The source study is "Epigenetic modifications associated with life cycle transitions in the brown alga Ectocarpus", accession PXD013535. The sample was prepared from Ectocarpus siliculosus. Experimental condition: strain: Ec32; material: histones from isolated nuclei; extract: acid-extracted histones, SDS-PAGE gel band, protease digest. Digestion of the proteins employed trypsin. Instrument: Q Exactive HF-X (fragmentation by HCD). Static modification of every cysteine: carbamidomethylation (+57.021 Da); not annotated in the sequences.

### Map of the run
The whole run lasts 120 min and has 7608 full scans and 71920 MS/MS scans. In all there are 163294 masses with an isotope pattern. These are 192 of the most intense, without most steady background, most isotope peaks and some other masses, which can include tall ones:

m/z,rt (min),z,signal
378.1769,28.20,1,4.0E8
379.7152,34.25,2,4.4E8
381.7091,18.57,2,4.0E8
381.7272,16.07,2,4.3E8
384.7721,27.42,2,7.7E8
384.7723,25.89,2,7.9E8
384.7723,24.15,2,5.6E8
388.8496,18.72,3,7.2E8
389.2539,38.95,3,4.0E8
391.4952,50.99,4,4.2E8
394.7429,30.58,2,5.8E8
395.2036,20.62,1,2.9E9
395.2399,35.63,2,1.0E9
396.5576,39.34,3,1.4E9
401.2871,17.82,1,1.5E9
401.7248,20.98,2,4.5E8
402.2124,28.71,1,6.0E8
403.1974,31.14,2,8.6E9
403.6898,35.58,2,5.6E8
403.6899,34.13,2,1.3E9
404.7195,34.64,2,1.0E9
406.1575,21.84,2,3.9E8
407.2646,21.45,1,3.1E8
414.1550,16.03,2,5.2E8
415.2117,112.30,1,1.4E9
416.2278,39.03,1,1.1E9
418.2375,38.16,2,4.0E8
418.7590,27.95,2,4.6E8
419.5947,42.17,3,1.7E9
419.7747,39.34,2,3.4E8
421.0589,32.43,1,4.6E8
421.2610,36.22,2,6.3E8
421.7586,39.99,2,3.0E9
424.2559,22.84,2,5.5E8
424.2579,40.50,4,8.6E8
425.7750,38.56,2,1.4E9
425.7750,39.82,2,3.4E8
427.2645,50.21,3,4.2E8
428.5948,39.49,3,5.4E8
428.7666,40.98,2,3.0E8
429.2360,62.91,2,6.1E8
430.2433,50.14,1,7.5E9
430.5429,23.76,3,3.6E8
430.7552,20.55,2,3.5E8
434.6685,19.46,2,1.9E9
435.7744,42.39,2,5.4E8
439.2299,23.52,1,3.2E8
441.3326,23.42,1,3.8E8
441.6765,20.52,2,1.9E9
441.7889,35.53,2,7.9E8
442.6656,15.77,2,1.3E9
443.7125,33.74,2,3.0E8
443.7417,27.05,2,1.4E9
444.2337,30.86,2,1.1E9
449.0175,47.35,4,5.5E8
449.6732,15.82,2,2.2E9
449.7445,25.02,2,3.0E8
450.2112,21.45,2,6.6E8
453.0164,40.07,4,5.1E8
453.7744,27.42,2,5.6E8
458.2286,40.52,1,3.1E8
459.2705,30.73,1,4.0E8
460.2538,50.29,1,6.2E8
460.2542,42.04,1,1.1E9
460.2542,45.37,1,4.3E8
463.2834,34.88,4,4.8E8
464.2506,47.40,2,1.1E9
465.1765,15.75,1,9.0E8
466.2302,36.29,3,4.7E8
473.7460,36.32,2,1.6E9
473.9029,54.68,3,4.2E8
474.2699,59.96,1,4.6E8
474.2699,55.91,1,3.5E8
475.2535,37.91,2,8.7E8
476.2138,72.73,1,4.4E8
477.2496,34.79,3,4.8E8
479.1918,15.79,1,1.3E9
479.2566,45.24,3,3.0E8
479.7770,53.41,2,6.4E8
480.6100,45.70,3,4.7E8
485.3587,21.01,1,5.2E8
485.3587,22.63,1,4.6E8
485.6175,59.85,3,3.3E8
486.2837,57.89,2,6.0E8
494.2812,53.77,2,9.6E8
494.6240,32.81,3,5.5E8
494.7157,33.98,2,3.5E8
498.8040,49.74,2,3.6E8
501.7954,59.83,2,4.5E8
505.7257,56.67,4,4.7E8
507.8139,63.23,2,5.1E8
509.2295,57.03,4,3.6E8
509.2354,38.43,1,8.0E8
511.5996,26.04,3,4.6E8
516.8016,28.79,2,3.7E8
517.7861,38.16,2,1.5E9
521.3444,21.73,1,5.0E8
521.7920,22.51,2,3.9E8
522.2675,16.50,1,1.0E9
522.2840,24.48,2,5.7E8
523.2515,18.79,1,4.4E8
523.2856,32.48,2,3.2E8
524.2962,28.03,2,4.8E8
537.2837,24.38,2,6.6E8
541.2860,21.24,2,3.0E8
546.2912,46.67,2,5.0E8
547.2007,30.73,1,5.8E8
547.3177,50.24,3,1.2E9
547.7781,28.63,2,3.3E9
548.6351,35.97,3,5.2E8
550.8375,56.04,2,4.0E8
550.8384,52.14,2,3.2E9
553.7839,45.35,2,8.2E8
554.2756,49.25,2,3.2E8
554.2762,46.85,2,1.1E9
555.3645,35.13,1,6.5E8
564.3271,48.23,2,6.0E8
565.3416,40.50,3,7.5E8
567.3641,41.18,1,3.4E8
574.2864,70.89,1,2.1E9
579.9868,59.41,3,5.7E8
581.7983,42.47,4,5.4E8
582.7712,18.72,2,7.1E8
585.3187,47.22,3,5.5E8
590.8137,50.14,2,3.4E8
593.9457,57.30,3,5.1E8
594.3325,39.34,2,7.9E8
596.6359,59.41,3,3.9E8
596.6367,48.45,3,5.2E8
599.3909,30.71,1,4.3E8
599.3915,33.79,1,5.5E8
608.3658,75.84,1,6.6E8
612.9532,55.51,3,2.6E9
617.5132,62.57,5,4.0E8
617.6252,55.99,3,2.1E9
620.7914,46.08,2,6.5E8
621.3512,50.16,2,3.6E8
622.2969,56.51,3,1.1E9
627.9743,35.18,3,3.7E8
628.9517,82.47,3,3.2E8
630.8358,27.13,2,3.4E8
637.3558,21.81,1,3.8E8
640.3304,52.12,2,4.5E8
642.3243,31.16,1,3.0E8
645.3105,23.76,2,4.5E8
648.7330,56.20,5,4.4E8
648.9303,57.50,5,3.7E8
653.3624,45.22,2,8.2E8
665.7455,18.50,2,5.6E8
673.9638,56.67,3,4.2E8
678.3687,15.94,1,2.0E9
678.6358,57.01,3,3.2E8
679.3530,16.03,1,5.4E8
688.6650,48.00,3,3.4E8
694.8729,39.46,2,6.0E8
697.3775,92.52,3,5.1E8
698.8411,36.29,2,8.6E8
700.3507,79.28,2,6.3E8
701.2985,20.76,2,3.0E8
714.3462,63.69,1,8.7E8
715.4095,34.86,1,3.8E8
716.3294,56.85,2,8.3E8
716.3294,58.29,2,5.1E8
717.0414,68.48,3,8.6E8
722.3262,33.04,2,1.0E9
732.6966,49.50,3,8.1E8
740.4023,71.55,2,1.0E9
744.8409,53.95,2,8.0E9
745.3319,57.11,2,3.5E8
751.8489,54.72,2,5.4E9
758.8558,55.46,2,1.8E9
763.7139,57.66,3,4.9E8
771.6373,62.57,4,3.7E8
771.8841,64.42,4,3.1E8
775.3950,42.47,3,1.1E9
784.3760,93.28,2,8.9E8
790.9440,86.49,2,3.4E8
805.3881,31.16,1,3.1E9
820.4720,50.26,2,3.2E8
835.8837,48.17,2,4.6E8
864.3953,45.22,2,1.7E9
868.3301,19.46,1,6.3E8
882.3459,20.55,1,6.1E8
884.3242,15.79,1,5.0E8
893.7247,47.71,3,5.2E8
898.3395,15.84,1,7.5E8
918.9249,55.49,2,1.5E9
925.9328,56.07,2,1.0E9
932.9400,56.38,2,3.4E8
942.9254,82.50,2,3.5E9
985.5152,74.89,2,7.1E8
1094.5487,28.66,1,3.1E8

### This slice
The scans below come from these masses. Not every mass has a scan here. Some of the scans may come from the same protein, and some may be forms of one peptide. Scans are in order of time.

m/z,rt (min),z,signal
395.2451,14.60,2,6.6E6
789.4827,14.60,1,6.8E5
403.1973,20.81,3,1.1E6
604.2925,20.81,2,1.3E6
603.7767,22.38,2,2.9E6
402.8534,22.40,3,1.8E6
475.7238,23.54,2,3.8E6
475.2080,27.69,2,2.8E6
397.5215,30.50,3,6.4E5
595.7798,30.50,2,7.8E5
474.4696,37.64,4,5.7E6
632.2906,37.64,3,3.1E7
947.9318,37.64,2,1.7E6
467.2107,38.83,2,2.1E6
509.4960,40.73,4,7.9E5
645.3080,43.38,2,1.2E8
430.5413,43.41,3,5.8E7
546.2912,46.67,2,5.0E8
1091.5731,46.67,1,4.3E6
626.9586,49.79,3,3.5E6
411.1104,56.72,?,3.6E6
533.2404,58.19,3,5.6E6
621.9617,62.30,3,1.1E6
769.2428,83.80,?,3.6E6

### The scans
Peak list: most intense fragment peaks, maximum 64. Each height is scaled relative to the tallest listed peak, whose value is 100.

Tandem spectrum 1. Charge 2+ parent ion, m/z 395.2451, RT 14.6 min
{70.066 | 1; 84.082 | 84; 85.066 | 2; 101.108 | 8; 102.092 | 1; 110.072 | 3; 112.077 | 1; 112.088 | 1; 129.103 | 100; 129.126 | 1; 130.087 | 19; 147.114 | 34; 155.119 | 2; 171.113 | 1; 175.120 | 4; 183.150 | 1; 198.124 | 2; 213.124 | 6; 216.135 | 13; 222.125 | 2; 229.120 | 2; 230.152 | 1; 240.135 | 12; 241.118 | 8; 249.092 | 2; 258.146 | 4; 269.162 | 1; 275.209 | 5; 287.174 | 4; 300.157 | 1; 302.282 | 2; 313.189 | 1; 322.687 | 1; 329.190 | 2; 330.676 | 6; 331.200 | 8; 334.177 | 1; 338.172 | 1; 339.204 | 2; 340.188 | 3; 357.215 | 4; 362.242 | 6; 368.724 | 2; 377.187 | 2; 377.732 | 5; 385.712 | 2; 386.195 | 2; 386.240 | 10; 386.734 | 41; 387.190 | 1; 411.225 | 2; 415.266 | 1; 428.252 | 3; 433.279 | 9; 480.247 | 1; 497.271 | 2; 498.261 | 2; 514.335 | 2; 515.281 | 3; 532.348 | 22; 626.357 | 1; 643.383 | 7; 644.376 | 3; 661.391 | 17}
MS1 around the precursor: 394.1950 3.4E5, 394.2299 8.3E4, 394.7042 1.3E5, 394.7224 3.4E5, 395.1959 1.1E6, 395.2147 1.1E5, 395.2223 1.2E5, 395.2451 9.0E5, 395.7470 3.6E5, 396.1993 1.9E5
Labelled peaks: 147.114: y1 +K, 275.209: y2 +K, 362.242: y3 +S, 433.279: y4 +A, 532.348: y5 +V, 661.391: y6 +E, 331.200: y6++, 258.146: b2 +KE, 357.215: b3 +V, 428.252: b4 +A, 515.281: b5 +S, 643.383: b6 +K, 129.103: y1-H2O, 130.087: y1-NH3, 415.266: y4-H2O, 514.335: y5-H2O, 322.687: y6-NH3++, 240.135: b2-H2O, 241.118: b2-NH3, 339.204: b3-H2O, 340.188: b3-NH3, 411.225: b4-NH3, 497.271: b5-H2O, 498.261: b5-NH3, 626.357: b6-NH3, 313.189: b6-H2O++, 101.108: a1, 230.152: a2, 386.240: precursor-H2O++, 386.734: precursor-NH3++, 171.113: internal VA, 198.124: internal SK-H2O, 216.135: internal SK, 229.120: internal EV, 269.162: internal ASK-H2O, 287.174: internal ASK, 300.157: internal EVA, 387.190: internal EVAS, 84.082: immonium K-NH3
Proposed peptide: KEVASKK [very strong]
From: Uncharacterized protein (Esi_0003_0221, D7FW46)

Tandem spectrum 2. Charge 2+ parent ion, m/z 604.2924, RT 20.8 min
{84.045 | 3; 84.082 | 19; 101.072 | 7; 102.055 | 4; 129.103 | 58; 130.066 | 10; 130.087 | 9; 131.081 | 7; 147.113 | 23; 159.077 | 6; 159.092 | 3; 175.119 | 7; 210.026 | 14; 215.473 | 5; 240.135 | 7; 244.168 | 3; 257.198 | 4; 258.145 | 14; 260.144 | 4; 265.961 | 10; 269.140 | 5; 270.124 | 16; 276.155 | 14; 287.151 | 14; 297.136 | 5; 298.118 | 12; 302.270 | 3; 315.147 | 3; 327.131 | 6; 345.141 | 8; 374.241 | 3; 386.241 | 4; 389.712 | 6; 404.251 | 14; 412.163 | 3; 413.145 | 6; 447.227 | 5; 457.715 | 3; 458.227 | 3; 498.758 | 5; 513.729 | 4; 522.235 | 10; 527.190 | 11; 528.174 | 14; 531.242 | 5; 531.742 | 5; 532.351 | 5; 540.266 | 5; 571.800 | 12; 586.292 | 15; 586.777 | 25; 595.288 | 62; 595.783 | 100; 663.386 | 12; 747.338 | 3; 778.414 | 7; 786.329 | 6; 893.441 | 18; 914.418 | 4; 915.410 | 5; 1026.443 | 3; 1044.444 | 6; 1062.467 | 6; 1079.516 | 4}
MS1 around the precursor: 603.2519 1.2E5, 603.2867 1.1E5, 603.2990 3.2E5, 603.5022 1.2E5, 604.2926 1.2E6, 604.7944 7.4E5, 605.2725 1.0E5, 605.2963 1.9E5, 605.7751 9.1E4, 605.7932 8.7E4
Labelled peaks: 147.113: y1 +K, 276.155: y2 +E, 404.251: y3 +K, 532.351: y4 +K, 663.386: y5 +M, 778.414: y6 +D, 389.712: y6++, 893.441: y7 +D, 447.227: y7++, 1079.516: y8 +W, 540.266: y8++, 315.147: b2 +QW, 531.242: b8++, 129.103: y1-H2O, 130.087: y1-NH3, 258.145: y2-H2O, 386.241: y3-H2O, 297.136: b2-H2O, 298.118: b2-NH3, 412.163: b3-H2O, 413.145: b3-NH3, 527.190: b4-H2O, 528.174: b4-NH3, 786.329: b6-H2O, 914.418: b7-H2O, 915.410: b7-NH3, 457.715: b7-H2O++, 1044.444: b8-NH3, 522.235: b8-H2O++, 101.072: a1, 287.151: a2, 595.288: precursor-H2O++, 595.783: precursor-NH3++, 257.198: internal KK, 260.144: internal MK, 84.045: immonium E-H2O, 84.082: immonium K-NH3, 102.055: immonium E, 159.092: immonium W, 531.742: b8++ 13C
Proposed peptide: QWDDMKKEK [very strong]
From: Uncharacterized protein (Esi_0003_0221, D7FW46)

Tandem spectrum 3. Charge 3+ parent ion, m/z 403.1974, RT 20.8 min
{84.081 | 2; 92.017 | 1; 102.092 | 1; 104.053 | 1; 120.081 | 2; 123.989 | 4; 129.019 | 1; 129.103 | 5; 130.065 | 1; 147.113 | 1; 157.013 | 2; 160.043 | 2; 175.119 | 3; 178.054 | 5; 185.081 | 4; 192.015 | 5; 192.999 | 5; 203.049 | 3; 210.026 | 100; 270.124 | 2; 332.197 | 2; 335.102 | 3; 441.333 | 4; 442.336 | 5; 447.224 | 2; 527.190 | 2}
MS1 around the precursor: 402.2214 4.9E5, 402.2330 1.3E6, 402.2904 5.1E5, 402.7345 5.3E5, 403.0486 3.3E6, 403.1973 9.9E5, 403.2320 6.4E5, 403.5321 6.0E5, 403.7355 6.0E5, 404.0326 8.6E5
Labelled peaks: 147.113: y1 +K, 332.197: y5++, 447.224: y7++ +DD, 129.103: y1-H2O, 527.190: b4-H2O, 84.081: immonium K-NH3, 104.053: immonium M
Proposed peptide: QWDDMKKEK [strong]
From: Uncharacterized protein (Esi_0003_0221, D7FW46)

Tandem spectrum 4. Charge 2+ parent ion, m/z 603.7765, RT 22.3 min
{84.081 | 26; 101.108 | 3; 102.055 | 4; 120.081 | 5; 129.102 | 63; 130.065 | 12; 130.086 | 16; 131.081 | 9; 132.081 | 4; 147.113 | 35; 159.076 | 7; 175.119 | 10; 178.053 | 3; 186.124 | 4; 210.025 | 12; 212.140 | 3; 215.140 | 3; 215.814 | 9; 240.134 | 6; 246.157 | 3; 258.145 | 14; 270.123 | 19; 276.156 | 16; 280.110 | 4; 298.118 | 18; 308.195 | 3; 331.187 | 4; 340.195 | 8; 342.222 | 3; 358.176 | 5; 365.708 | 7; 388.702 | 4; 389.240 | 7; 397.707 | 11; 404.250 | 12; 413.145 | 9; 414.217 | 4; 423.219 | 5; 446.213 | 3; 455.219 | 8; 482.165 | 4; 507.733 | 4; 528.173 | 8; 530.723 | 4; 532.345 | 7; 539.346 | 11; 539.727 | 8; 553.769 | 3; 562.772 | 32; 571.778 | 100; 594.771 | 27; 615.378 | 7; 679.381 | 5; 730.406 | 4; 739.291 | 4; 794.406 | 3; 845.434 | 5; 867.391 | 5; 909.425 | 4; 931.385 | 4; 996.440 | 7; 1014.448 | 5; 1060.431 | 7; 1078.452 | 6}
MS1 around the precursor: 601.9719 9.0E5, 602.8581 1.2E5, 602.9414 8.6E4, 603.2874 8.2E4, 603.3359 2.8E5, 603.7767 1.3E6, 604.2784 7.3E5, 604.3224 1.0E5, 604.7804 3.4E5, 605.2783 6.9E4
Against scan 2, this peptide measures about 1.03 Da lighter. Shared peaks include that scan's y1, y2, y3 and y4. Moved by the same mass, divided by the ion's charge: that scan's b8++ to 530.723.
Labelled peaks: 147.113: y1 +K, 276.156: y2 +E, 404.250: y3 +K, 532.345: y4 +K, 679.381: y5 +M(+15.99), 340.195: y5++, 794.406: y6 +D, 397.707: y6++, 909.425: y7 +D, 455.219: y7++, 298.118: b2 +(-17.03)-QW, 413.145: b3 +D, 528.173: b4 +D, 1060.431: b8, 530.723: b8++, 129.102: y1-H2O, 130.086: y1-NH3, 258.145: y2-H2O, 615.378: y5-CH4SO, 308.195: y5-CH4SO++, 331.187: y5-H2O++, 730.406: y6-CH4SO, 365.708: y6-CH4SO++, 388.702: y6-H2O++, 845.434: y7-CH4SO, 423.219: y7-CH4SO++, 446.213: y7-H2O++, 280.110: b2-H2O, 996.440: b8-CH4SO, 270.123: a2, 571.778: precursor-CH4SO++, 594.771: precursor-H2O++, 84.081: immonium K-NH3, 101.108: immonium K, 102.055: immonium E
Proposed peptide: (-17.03)-QWDDM(+15.99)KKEK [very strong]
From: Uncharacterized protein (Esi_0003_0221, D7FW46)

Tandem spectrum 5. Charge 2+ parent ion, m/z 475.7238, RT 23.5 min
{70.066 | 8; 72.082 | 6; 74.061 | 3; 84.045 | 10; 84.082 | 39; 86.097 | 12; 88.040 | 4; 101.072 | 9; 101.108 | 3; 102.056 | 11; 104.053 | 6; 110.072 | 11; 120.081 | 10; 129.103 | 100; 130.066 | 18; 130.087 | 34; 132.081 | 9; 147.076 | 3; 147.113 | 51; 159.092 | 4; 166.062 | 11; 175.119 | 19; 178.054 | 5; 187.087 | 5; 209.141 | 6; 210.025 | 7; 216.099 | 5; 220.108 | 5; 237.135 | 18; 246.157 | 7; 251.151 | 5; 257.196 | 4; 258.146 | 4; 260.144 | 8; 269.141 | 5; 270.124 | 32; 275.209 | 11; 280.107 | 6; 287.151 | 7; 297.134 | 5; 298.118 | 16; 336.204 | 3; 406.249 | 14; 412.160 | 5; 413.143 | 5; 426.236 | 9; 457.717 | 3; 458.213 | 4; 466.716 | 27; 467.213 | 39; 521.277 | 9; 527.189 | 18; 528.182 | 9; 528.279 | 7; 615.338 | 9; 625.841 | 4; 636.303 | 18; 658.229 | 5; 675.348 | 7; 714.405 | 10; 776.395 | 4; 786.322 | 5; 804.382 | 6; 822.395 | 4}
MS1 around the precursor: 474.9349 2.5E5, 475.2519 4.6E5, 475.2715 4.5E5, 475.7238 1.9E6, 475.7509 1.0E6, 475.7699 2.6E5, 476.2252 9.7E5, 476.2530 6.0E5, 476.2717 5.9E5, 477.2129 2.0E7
Against scan 2, this peptide measures about 257.14 Da lighter. Shared peaks include that scan's y1. Moved by the same mass: that scan's y4 to 275.209 (y2 here), y5 to 406.249 (y3 here), y6 to 521.277 (y4 here), y7 to 636.303 (y5 here).
Labelled peaks: 147.113: y1 +K, 275.209: y2 +K, 406.249: y3 +M, 521.277: y4 +D, 636.303: y5 +D, 129.103: y1-H2O, 130.087: y1-NH3, 257.196: y2-H2O, 297.134: b2-H2O, 298.118: b2-NH3, 412.160: b3-H2O, 413.143: b3-NH3, 527.189: b4-H2O, 658.229: b5-H2O, 786.322: b6-H2O, 101.072: a1, 287.151: a2, 466.716: precursor-H2O++, 467.213: precursor-NH3++, 260.144: internal MK, 84.045: immonium Q-NH3, 84.082: immonium K-NH3, 88.040: immonium D, 101.108: immonium K, 104.053: immonium M, 159.092: immonium W
Proposed peptide: QWDDMKK [very strong]
From: Uncharacterized protein (Esi_0003_0221, D7FW46)

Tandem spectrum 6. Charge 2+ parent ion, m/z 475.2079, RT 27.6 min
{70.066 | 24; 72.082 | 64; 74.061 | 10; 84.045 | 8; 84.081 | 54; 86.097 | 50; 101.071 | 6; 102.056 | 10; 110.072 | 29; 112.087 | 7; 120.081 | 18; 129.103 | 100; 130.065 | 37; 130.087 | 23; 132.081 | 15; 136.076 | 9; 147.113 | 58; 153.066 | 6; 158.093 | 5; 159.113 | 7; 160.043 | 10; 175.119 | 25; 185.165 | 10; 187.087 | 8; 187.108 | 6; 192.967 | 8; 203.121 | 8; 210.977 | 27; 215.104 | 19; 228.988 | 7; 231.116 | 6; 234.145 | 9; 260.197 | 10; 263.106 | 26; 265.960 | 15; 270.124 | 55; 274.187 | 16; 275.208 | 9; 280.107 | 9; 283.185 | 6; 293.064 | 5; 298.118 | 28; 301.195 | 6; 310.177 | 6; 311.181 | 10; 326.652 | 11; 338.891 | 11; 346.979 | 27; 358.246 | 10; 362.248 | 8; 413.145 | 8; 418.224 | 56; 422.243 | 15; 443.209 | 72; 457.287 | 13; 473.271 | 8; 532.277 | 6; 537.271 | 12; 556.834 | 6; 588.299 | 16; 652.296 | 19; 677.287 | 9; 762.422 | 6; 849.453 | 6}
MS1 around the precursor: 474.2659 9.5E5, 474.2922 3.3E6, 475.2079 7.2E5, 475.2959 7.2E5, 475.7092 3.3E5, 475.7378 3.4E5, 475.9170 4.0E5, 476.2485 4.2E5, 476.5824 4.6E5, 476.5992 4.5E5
Against scan 4, the neutral mass is about 257.14 Da lighter. Recurring here: that scan's b2, b3 and y1. Shifted by that mass, divided by the ion's charge: that scan's y4 to 275.208 (y2 here), y5 to 422.243 (y3 here), y6 to 537.271 (y4 here), y7 to 652.296 (y5 here), y7++ to 326.652 (y5++ here).
Labelled peaks: 147.113: y1 +K, 275.208: y2 +K, 422.243: y3 +M(+15.99), 537.271: y4 +D, 652.296: y5 +D, 326.652: y5++, 298.118: b2 +(-17.03)-QW, 413.145: b3 +D, 129.103: y1-H2O, 130.087: y1-NH3, 358.246: y3-CH4SO, 473.271: y4-CH4SO, 588.299: y5-CH4SO, 280.107: b2-H2O, 84.045: a1, 270.124: a2, 443.209: precursor-CH4SO++, 84.081: immonium K-NH3, 101.071: immonium Q
Proposed peptide: (-17.03)-QWDDM(+15.99)KK [very strong]
From: Uncharacterized protein (Esi_0003_0221, D7FW46)

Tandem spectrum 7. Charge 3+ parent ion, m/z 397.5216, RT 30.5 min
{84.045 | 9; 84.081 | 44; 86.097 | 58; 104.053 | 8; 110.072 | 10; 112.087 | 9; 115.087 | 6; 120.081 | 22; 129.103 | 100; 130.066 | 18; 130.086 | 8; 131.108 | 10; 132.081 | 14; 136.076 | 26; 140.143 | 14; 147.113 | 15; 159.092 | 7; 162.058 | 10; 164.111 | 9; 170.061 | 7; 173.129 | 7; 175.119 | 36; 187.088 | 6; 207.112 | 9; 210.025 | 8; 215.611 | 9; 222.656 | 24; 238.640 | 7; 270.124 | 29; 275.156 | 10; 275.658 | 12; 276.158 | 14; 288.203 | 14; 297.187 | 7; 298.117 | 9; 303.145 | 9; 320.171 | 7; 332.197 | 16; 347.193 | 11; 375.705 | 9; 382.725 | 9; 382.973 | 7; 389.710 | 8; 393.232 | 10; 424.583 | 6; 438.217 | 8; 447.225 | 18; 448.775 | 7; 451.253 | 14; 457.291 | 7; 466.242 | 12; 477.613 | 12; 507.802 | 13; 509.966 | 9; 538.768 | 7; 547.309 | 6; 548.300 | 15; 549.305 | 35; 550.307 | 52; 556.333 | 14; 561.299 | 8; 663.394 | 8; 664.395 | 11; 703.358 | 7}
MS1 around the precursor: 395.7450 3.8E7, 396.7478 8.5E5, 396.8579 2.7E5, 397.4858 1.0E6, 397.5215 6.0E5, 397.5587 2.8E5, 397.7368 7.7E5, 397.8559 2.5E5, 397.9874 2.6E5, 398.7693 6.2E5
Compared with scan 4, the neutral mass is about 16.00 Da lighter. Recurring here: that scan's b2, y1 and y2. Moved by the same mass, divided by the ion's charge: scan 4's y5 to 663.394, y5++ to 332.197, y6++ to 389.710, y7++ to 447.225.
Labelled peaks: 147.113: y1 +K, 276.158: y2 +E, 663.394: y5 +MKK, 332.197: y5++, 389.710: y6++ +D, 447.225: y7++ +D, 298.117: b2 +(-17.03)-QW, 129.103: y1-H2O, 130.086: y1-NH3, 130.066: y2-NH3++, 438.217: y7-H2O++, 84.045: a1, 270.124: a2, 84.081: immonium K-NH3, 104.053: immonium M, 159.092: immonium W
Proposed peptide: (-17.03)-QWDDMKKEK [very strong]
From: Uncharacterized protein (Esi_0003_0221, D7FW46)

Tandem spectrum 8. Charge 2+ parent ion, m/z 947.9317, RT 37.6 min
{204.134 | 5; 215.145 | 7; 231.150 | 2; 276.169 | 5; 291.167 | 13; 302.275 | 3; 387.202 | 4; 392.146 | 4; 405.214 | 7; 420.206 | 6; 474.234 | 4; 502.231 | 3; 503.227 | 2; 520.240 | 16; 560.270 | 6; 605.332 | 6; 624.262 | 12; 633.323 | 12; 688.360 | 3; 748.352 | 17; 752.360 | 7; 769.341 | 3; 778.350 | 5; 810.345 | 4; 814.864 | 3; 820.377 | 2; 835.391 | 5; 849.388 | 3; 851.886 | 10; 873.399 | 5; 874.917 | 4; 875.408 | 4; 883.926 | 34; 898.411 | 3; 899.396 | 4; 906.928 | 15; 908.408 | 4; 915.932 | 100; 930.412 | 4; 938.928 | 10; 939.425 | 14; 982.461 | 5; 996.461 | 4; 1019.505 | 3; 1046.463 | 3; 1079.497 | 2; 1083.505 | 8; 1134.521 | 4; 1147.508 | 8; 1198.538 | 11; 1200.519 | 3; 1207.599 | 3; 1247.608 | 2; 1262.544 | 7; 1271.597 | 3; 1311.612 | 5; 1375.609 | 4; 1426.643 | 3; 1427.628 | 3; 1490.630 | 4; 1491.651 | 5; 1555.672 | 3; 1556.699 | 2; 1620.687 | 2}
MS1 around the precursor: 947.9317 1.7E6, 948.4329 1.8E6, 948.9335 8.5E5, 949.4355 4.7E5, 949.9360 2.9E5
Labelled peaks: 204.134: y2 +GK, 291.167: y3 +S, 420.206: y4 +E, 624.262: y6 +GM(+15.99), 752.360: y7 +K, 899.396: y8 +M(+15.99), 1046.463: y9 +F, 1147.508: y10 +T, 1262.544: y11 +D, 1375.609: y12 +I, 1490.630: y13 +D, 810.345: y14++ +E, 276.169: b2 +KF, 405.214: b3 +E, 520.240: b4 +D, 633.323: b5 +I, 748.352: b6 +D, 849.388: b7 +T, 996.461: b8 +F, 1271.597: b10 +M(+15.99)K, 560.270: y6-CH4SO, 688.360: y7-CH4SO, 835.391: y8-CH4SO, 982.461: y9-CH4SO, 1198.538: y11-CH4SO, 1426.643: y13-CH4SO, 778.350: y14-CH4SO++, 387.202: b3-H2O, 502.231: b4-H2O, 1079.497: b9-CH4SO, 1207.599: b10-CH4SO, 1311.612: b11-NH3, 605.332: a5, 915.932: precursor-CH4SO++, 938.928: precursor-H2O++, 939.425: precursor-NH3++, 392.146: internal FED
Proposed peptide: KFEDIDTFM(+15.99)KGM(+15.99)ESGK [very strong]
From: Uncharacterized protein (Esi_0003_0221, D7FW46)

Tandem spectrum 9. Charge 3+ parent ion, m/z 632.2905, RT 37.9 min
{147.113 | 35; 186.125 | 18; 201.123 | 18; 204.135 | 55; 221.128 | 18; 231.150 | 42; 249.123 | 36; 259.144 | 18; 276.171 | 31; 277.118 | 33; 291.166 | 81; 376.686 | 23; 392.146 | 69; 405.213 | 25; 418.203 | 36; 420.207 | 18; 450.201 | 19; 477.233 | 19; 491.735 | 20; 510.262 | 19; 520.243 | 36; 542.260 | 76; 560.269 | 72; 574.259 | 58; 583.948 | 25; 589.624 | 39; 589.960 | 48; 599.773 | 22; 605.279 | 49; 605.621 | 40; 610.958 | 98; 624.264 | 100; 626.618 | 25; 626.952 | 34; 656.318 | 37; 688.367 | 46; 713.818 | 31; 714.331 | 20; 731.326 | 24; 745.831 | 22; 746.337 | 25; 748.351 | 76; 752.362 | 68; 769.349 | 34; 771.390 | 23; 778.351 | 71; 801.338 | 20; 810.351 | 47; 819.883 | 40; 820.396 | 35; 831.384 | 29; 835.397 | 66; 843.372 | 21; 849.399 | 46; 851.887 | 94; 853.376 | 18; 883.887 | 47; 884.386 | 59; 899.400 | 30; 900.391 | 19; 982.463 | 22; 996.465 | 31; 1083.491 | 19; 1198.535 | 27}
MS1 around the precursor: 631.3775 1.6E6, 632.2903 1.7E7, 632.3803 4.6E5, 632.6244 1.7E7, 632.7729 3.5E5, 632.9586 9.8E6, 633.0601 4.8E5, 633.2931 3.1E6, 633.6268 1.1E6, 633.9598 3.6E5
The same neutral mass as scan 8, in a different charge state and at about the same time. Shared peaks include scan 8's b8, y2, y3, y4, y6, y7, y8 and y14++.
Labelled peaks: 147.113: y1 +K, 204.135: y2 +G, 291.166: y3 +S, 420.207: y4 +E, 624.264: y6 +GM(+15.99), 752.362: y7 +K, 376.686: y7++, 899.400: y8 +M(+15.99), 450.201: y8++, 574.259: y10++ +TF, 745.831: y13++ +DID, 810.351: y14++ +E, 883.887: y15++ +F, 276.171: b2 +KF, 405.213: b3 +E, 520.243: b4 +D, 748.351: b6 +ID, 849.399: b7 +T, 996.465: b8 +F, 186.125: y2-H2O, 560.269: y6-CH4SO, 688.367: y7-CH4SO, 835.397: y8-CH4SO, 418.203: y8-CH4SO++, 982.463: y9-CH4SO, 542.260: y10-CH4SO++, 1198.535: y11-CH4SO, 778.351: y14-CH4SO++, 801.338: y14-H2O++, 851.887: y15-CH4SO++, 259.144: b2-NH3, 731.326: b6-NH3, 831.384: b7-H2O, 610.958: precursor-CH4SO+++, 626.618: precursor-NH3+++, 392.146: internal FED, 477.233: internal IDTF, 626.952: precursor-NH3+++ 13C, 746.337: y13++ 13C, 884.386: y15++ 13C
Proposed peptide: KFEDIDTFM(+15.99)KGM(+15.99)ESGK [very strong]
From: Uncharacterized protein (Esi_0003_0221, D7FW46)

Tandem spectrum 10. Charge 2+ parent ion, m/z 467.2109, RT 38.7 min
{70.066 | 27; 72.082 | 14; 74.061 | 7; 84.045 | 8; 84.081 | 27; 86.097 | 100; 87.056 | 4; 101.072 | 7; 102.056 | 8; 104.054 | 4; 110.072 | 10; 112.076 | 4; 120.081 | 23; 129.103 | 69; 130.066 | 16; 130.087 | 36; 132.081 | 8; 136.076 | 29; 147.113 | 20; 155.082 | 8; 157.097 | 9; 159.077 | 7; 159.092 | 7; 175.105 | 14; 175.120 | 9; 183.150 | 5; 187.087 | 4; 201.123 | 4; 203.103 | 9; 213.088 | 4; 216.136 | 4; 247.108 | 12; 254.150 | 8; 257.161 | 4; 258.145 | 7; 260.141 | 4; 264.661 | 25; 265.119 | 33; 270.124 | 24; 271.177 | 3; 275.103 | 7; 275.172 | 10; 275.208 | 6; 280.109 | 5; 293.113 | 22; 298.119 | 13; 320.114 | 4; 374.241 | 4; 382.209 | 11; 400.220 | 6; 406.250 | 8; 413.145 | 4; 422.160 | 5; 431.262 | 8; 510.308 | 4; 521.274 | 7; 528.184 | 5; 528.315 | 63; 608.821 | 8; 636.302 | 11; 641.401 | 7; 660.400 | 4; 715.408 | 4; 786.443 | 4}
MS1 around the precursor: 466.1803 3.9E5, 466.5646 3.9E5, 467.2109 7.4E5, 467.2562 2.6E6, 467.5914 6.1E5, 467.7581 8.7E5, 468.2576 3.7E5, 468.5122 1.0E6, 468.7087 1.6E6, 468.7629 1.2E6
Compared with scan 6, this peptide measures about 15.99 Da lighter. Recurring here: that scan's b2, b3, y1 and y2. Moved by the same mass: that scan's y3 to 406.250, y4 to 521.274, y5 to 636.302.
Labelled peaks: 147.113: y1 +K, 275.208: y2 +K, 406.250: y3 +M, 521.274: y4 +D, 636.302: y5 +D, 298.119: b2 +(-17.03)-QW, 413.145: b3 +D, 129.103: y1-H2O, 130.087: y1-NH3, 280.109: b2-H2O, 84.045: a1, 270.124: a2, 84.081: immonium K-NH3, 101.072: immonium Q, 104.054: immonium M, 159.092: immonium W
Proposed peptide: (-17.03)-QWDDMKK [very strong]
From: Uncharacterized protein (Esi_0003_0221, D7FW46)

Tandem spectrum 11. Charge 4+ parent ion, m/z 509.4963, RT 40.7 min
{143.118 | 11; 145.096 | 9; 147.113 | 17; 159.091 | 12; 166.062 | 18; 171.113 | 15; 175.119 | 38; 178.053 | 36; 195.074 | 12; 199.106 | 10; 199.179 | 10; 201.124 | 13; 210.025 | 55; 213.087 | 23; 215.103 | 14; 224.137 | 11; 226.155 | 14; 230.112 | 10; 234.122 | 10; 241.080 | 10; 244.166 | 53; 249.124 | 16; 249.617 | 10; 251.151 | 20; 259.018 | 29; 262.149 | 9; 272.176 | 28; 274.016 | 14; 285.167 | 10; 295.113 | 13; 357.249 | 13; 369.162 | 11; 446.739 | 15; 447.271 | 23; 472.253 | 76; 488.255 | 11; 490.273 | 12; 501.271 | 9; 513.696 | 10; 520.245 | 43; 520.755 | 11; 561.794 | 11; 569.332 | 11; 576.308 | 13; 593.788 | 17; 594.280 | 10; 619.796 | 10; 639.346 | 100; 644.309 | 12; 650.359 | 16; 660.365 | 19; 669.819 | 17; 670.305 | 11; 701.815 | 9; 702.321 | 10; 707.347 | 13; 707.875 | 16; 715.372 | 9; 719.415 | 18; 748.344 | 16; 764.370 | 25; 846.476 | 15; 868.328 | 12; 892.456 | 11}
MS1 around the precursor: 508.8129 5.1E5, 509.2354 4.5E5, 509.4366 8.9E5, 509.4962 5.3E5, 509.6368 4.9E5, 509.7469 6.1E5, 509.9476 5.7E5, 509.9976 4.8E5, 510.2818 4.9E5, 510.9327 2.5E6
Relative to scan 9, this peptide measures about 140.11 Da heavier. The peaks in common include that scan's b4 and b6. Shifted by that mass, divided by the ion's charge: scan 9's y6 to 764.370 (y7 here), y7 to 892.456 (y8 here), y7++ to 446.739 (y8++ here), y10++ to 644.309 (y11++ here).
Labelled peaks: 175.119: y1 +R, 447.271: y4 +SGK, 224.137: y4++, 576.308: y5 +E, 707.347: y6 +M, 764.370: y7 +G, 892.456: y8 +K, 446.739: y8++, 593.788: y10++ +FM(+15.99), 644.309: y11++ +T, 701.815: y12++ +D, 520.245: b4, 748.344: b6 +ID, 702.321: y12++ 13C
Proposed peptide: KFEDIDTFM(+15.99)KGMESGKR [very strong]
From: Uncharacterized protein (Esi_0003_0221, D7FW46)

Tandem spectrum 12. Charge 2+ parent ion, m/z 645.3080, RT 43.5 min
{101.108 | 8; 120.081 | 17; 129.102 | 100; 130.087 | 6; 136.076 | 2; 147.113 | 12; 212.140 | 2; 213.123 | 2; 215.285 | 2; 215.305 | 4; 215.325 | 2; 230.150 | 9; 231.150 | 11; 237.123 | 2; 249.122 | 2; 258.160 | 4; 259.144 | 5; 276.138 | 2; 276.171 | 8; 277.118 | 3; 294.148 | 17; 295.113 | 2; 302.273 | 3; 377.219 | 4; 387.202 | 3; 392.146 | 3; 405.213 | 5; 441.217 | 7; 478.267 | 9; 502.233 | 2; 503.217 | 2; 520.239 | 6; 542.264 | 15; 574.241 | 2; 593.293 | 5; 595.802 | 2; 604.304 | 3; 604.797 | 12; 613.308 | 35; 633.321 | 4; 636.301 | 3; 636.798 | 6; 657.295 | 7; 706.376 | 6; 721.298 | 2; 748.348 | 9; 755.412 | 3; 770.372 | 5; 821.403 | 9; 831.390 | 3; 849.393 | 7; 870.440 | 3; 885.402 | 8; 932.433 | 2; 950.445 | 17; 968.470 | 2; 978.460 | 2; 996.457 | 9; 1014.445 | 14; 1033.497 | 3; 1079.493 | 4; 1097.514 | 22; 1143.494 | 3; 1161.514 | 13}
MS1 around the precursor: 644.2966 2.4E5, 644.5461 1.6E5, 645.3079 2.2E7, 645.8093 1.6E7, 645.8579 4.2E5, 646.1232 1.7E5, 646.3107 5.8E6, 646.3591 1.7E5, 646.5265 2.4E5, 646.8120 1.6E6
Compared with scan 8, the neutral mass is about 605.25 Da lighter. The peaks in common include that scan's b2, b3, b4, b5, b6 and b7. Moved by the same mass: that scan's y7 to 147.113 (y1 here), y8 to 294.148 (y2 here), y9 to 441.217 (y3 here), y10 to 542.264 (y4 here), y11 to 657.295 (y5 here).
Labelled peaks: 147.113: y1 +K, 294.148: y2 +M(+15.99), 441.217: y3 +F, 542.264: y4 +T, 657.295: y5 +D, 770.372: y6 +I, 885.402: y7 +D, 1014.445: y8 +E, 1161.514: y9 +F, 276.171: b2 +KF, 405.213: b3 +E, 520.239: b4 +D, 633.321: b5 +I, 748.348: b6 +D, 849.393: b7 +T, 1143.494: b9 +FM(+15.99), 129.102: y1-H2O, 130.087: y1-NH3, 230.150: y2-CH4SO, 276.138: y2-H2O, 277.118: y2-NH3, 478.267: y4-CH4SO, 593.293: y5-CH4SO, 706.376: y6-CH4SO, 950.445: y8-CH4SO, 1097.514: y9-CH4SO, 258.160: b2-H2O, 259.144: b2-NH3, 387.202: b3-H2O, 502.233: b4-H2O, 503.217: b4-NH3, 831.390: b7-H2O, 978.460: b8-H2O, 101.108: a1, 377.219: a3, 821.403: a7, 613.308: precursor-CH4SO++, 636.301: precursor-H2O++, 636.798: precursor-NH3++, 249.122: internal TF, 295.113: internal FM(+15.99), 392.146: internal FED, 120.081: immonium F
Proposed peptide: KFEDIDTFM(+15.99)K [very strong]
From: Uncharacterized protein (Esi_0003_0221, D7FW46)

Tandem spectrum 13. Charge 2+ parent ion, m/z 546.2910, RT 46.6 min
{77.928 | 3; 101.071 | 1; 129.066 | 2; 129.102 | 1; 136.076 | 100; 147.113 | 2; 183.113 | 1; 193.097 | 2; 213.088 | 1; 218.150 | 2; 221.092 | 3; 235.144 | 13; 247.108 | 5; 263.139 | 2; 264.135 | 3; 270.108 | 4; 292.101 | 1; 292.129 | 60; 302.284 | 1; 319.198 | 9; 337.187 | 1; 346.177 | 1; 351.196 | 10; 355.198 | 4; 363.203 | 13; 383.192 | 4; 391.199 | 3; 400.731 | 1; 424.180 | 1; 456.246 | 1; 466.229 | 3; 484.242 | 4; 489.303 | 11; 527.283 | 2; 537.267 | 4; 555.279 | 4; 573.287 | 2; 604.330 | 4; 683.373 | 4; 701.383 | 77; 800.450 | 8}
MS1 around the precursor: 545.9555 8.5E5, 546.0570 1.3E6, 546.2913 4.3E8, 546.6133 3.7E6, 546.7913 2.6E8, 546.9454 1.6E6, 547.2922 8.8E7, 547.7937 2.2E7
Labelled peaks: 147.113: y1 +K, 218.150: y2 +A, 319.198: y3 +T, 489.303: y5 +GL, 604.330: y6 +D, 701.383: y7 +P, 351.196: y7++, 800.450: y8 +V, 400.731: y8++, 129.066: b2 +AG, 292.129: b3 +Y, 391.199: b4 +V, 129.102: y1-H2O, 683.373: y7-H2O, 101.071: a2, 264.135: a3, 363.203: a4, 193.097: internal GY-CO, 213.088: internal PD, 221.092: internal GY, 235.144: internal YV-CO, 263.139: internal YV, 270.108: internal PDG, 383.192: internal PDGL, 484.242: internal PDGLT, 555.279: internal PDGLTA, 136.076: immonium Y
Proposed peptide: AGYVPDGLTAK [very strong]
From: Uncharacterized protein (Esi_0003_0221, D7FW46)

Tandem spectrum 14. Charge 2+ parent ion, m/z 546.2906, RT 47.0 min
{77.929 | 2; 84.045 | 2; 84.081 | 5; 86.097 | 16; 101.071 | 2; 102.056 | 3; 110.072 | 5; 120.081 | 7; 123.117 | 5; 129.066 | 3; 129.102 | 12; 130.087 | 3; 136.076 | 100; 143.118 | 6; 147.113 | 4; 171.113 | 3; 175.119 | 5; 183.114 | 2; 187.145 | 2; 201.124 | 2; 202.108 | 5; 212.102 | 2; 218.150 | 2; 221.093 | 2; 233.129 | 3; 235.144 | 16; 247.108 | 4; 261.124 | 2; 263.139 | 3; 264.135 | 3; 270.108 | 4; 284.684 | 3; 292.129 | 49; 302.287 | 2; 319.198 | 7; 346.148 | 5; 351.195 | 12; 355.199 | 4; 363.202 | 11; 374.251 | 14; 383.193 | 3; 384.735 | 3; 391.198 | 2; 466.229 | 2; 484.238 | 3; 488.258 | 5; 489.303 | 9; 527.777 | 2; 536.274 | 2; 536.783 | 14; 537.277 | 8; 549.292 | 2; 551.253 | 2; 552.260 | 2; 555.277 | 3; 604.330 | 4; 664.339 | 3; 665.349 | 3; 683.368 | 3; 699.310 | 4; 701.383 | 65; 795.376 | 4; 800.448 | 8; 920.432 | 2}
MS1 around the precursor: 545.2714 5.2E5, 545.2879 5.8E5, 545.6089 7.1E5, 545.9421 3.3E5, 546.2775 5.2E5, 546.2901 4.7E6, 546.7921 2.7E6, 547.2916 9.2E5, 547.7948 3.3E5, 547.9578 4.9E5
The same precursor as scan 13 and at about the same time. Shared peaks include that scan's y1, y2, y3, y5, y6, y7, y7++ and y8.
Labelled peaks: 147.113: y1 +K, 218.150: y2 +A, 319.198: y3 +T, 489.303: y5 +GL, 604.330: y6 +D, 701.383: y7 +P, 351.195: y7++, 800.448: y8 +V, 129.066: b2 +AG, 292.129: b3 +Y, 391.198: b4 +V, 129.102: y1-H2O, 130.087: y1-NH3, 201.124: y2-NH3, 683.368: y7-H2O, 101.071: a2, 264.135: a3, 363.202: a4, 143.118: internal GL-CO, 171.113: internal GL, 221.093: internal GY, 235.144: internal YV-CO, 263.139: internal YV, 270.108: internal PDG, 383.193: internal PDGL, 484.238: internal PDGLT, 555.277: internal PDGLTA, 84.081: immonium K-NH3, 86.097: immonium L/I, 136.076: immonium Y
Proposed peptide: AGYVPDGLTAK [very strong]
From: Uncharacterized protein (Esi_0003_0221, D7FW46)

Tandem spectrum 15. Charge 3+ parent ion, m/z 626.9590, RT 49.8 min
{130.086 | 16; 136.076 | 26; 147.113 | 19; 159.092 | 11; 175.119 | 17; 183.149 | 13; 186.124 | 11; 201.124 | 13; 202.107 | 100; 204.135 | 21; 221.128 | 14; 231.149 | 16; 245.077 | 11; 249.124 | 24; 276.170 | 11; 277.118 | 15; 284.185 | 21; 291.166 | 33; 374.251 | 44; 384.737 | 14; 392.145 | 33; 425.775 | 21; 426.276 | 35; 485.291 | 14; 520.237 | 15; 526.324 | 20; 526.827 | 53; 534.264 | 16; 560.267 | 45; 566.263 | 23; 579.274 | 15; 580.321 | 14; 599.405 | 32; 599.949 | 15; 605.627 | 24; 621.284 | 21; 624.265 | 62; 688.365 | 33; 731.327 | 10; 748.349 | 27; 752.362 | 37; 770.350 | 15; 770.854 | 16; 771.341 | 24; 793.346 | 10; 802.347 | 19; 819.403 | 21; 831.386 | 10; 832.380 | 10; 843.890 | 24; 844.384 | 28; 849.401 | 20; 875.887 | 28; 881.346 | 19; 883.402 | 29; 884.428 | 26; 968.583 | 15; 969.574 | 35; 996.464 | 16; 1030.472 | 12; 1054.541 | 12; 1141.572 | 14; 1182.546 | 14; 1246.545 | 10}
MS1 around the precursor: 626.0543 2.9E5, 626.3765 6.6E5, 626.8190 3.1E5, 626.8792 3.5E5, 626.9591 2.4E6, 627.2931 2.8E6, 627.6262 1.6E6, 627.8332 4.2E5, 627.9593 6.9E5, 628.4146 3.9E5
Against scan 8, the neutral mass is about 15.99 Da lighter. Shared peaks include that scan's b4, b6, b7, b8, y2, y3, y6 and y7. Moved by the same mass, divided by the ion's charge: that scan's y8 to 883.402, y9 to 1030.472, y11 to 1246.545, y14++ to 802.347.
Labelled peaks: 147.113: y1 +K, 204.135: y2 +G, 291.166: y3 +S, 624.265: y6 +GM(+15.99)E, 752.362: y7 +K, 883.402: y8 +M, 1030.472: y9 +F, 566.263: y10++ +T, 1246.545: y11 +D, 802.347: y14++ +EDI, 875.887: y15++ +F, 276.170: b2 +KF, 520.237: b4 +ED, 748.349: b6 +ID, 849.401: b7 +T, 996.464: b8 +F, 130.086: y1-NH3, 186.124: y2-H2O, 560.267: y6-CH4SO, 688.365: y7-CH4SO, 819.403: y8-CH4SO, 534.264: y10-CH4SO++, 1182.546: y11-CH4SO, 770.350: y14-CH4SO++, 793.346: y14-H2O++, 843.890: y15-CH4SO++, 731.327: b6-NH3, 831.386: b7-H2O, 832.380: b7-NH3, 605.627: precursor-CH4SO+++, 621.284: precursor-NH3+++, 392.145: internal FED, 770.854: y14-CH4SO++ 13C
Proposed peptide: KFEDIDTFMKGM(+15.99)ESGK [very strong]
From: Uncharacterized protein (Esi_0003_0221, D7FW46)

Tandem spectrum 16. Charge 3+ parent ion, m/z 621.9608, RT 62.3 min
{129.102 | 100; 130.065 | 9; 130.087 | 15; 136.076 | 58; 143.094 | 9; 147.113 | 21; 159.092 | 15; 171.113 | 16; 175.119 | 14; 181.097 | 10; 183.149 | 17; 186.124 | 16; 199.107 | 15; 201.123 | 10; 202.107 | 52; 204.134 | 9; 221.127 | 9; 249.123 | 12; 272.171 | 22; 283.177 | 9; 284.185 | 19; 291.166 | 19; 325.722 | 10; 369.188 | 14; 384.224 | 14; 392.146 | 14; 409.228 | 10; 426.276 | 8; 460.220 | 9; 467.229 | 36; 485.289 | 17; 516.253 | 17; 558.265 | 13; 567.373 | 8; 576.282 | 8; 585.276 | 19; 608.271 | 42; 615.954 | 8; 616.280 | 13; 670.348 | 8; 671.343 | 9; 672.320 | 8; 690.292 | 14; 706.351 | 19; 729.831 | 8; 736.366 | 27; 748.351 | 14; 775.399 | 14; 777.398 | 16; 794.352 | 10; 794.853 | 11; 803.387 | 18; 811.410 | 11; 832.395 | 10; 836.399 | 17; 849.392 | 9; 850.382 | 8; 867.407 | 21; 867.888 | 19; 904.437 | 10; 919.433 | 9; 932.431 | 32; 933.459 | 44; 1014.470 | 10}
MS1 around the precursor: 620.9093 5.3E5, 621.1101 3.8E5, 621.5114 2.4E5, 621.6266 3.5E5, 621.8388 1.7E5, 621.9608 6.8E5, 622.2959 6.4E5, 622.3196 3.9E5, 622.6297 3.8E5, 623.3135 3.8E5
Labelled peaks: 147.113: y1 +K, 204.134: y2 +G, 291.166: y3 +S, 608.271: y6 +GME, 736.366: y7 +K, 867.407: y8 +M, 1014.470: y9 +F, 558.265: y10++ +T, 672.320: y12++ +ID, 729.831: y13++ +D, 794.352: y14++ +E, 867.888: y15++ +F, 748.351: b6, 849.392: b7 +T, 129.102: y1-H2O, 130.087: y1-NH3, 186.124: y2-H2O, 850.382: y8-NH3, 615.954: precursor-NH3+++, 392.146: internal FED, 794.853: y14++ 13C
Proposed peptide: KFEDIDTFMKGMESGK with an M+1 precursor [very strong]
From: Uncharacterized protein (Esi_0003_0221, D7FW46)

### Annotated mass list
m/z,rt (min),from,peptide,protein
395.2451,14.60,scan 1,KEVASKK,Uncharacterized protein (D7FW46)
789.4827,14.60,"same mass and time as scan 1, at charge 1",KEVASKK,Uncharacterized protein (D7FW46)
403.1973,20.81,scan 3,QWDDMKKEK,Uncharacterized protein (D7FW46)
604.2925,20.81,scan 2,QWDDMKKEK,Uncharacterized protein (D7FW46)
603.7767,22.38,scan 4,(-17.03)-QWDDM(+15.99)KKEK,Uncharacterized protein (D7FW46)
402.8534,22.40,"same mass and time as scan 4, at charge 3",(-17.03)-QWDDM(+15.99)KKEK,Uncharacterized protein (D7FW46)
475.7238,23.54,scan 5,QWDDMKK,Uncharacterized protein (D7FW46)
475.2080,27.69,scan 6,(-17.03)-QWDDM(+15.99)KK,Uncharacterized protein (D7FW46)
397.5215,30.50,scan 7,(-17.03)-QWDDMKKEK,Uncharacterized protein (D7FW46)
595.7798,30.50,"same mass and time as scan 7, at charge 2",(-17.03)-QWDDMKKEK,Uncharacterized protein (D7FW46)
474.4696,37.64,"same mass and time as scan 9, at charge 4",KFEDIDTFM(+15.99)KGM(+15.99)ESGK,Uncharacterized protein (D7FW46)
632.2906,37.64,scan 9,KFEDIDTFM(+15.99)KGM(+15.99)ESGK,Uncharacterized protein (D7FW46)
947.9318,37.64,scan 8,KFEDIDTFM(+15.99)KGM(+15.99)ESGK,Uncharacterized protein (D7FW46)
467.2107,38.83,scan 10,(-17.03)-QWDDMKK,Uncharacterized protein (D7FW46)
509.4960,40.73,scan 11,KFEDIDTFM(+15.99)KGMESGKR,Uncharacterized protein (D7FW46)
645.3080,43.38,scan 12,KFEDIDTFM(+15.99)K,Uncharacterized protein (D7FW46)
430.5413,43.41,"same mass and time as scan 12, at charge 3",KFEDIDTFM(+15.99)K,Uncharacterized protein (D7FW46)
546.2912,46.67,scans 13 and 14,AGYVPDGLTAK,Uncharacterized protein (D7FW46)
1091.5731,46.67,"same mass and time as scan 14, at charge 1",AGYVPDGLTAK,Uncharacterized protein (D7FW46)
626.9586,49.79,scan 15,KFEDIDTFMKGM(+15.99)ESGK,Uncharacterized protein (D7FW46)
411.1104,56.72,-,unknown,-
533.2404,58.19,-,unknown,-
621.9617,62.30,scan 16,KFEDIDTFMKGMESGK with an M+1 precursor,Uncharacterized protein (D7FW46)
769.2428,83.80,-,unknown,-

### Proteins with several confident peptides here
- Scans 1, 2, 3, 4, 5, 6, 7, 8, 9, 10, 11, 12, 13, 14, 15 and 16: 7 peptides of Uncharacterized protein (Esi_0003_0221, D7FW46). These scans cover residues 38-57 and 66-88 of its 114 residues.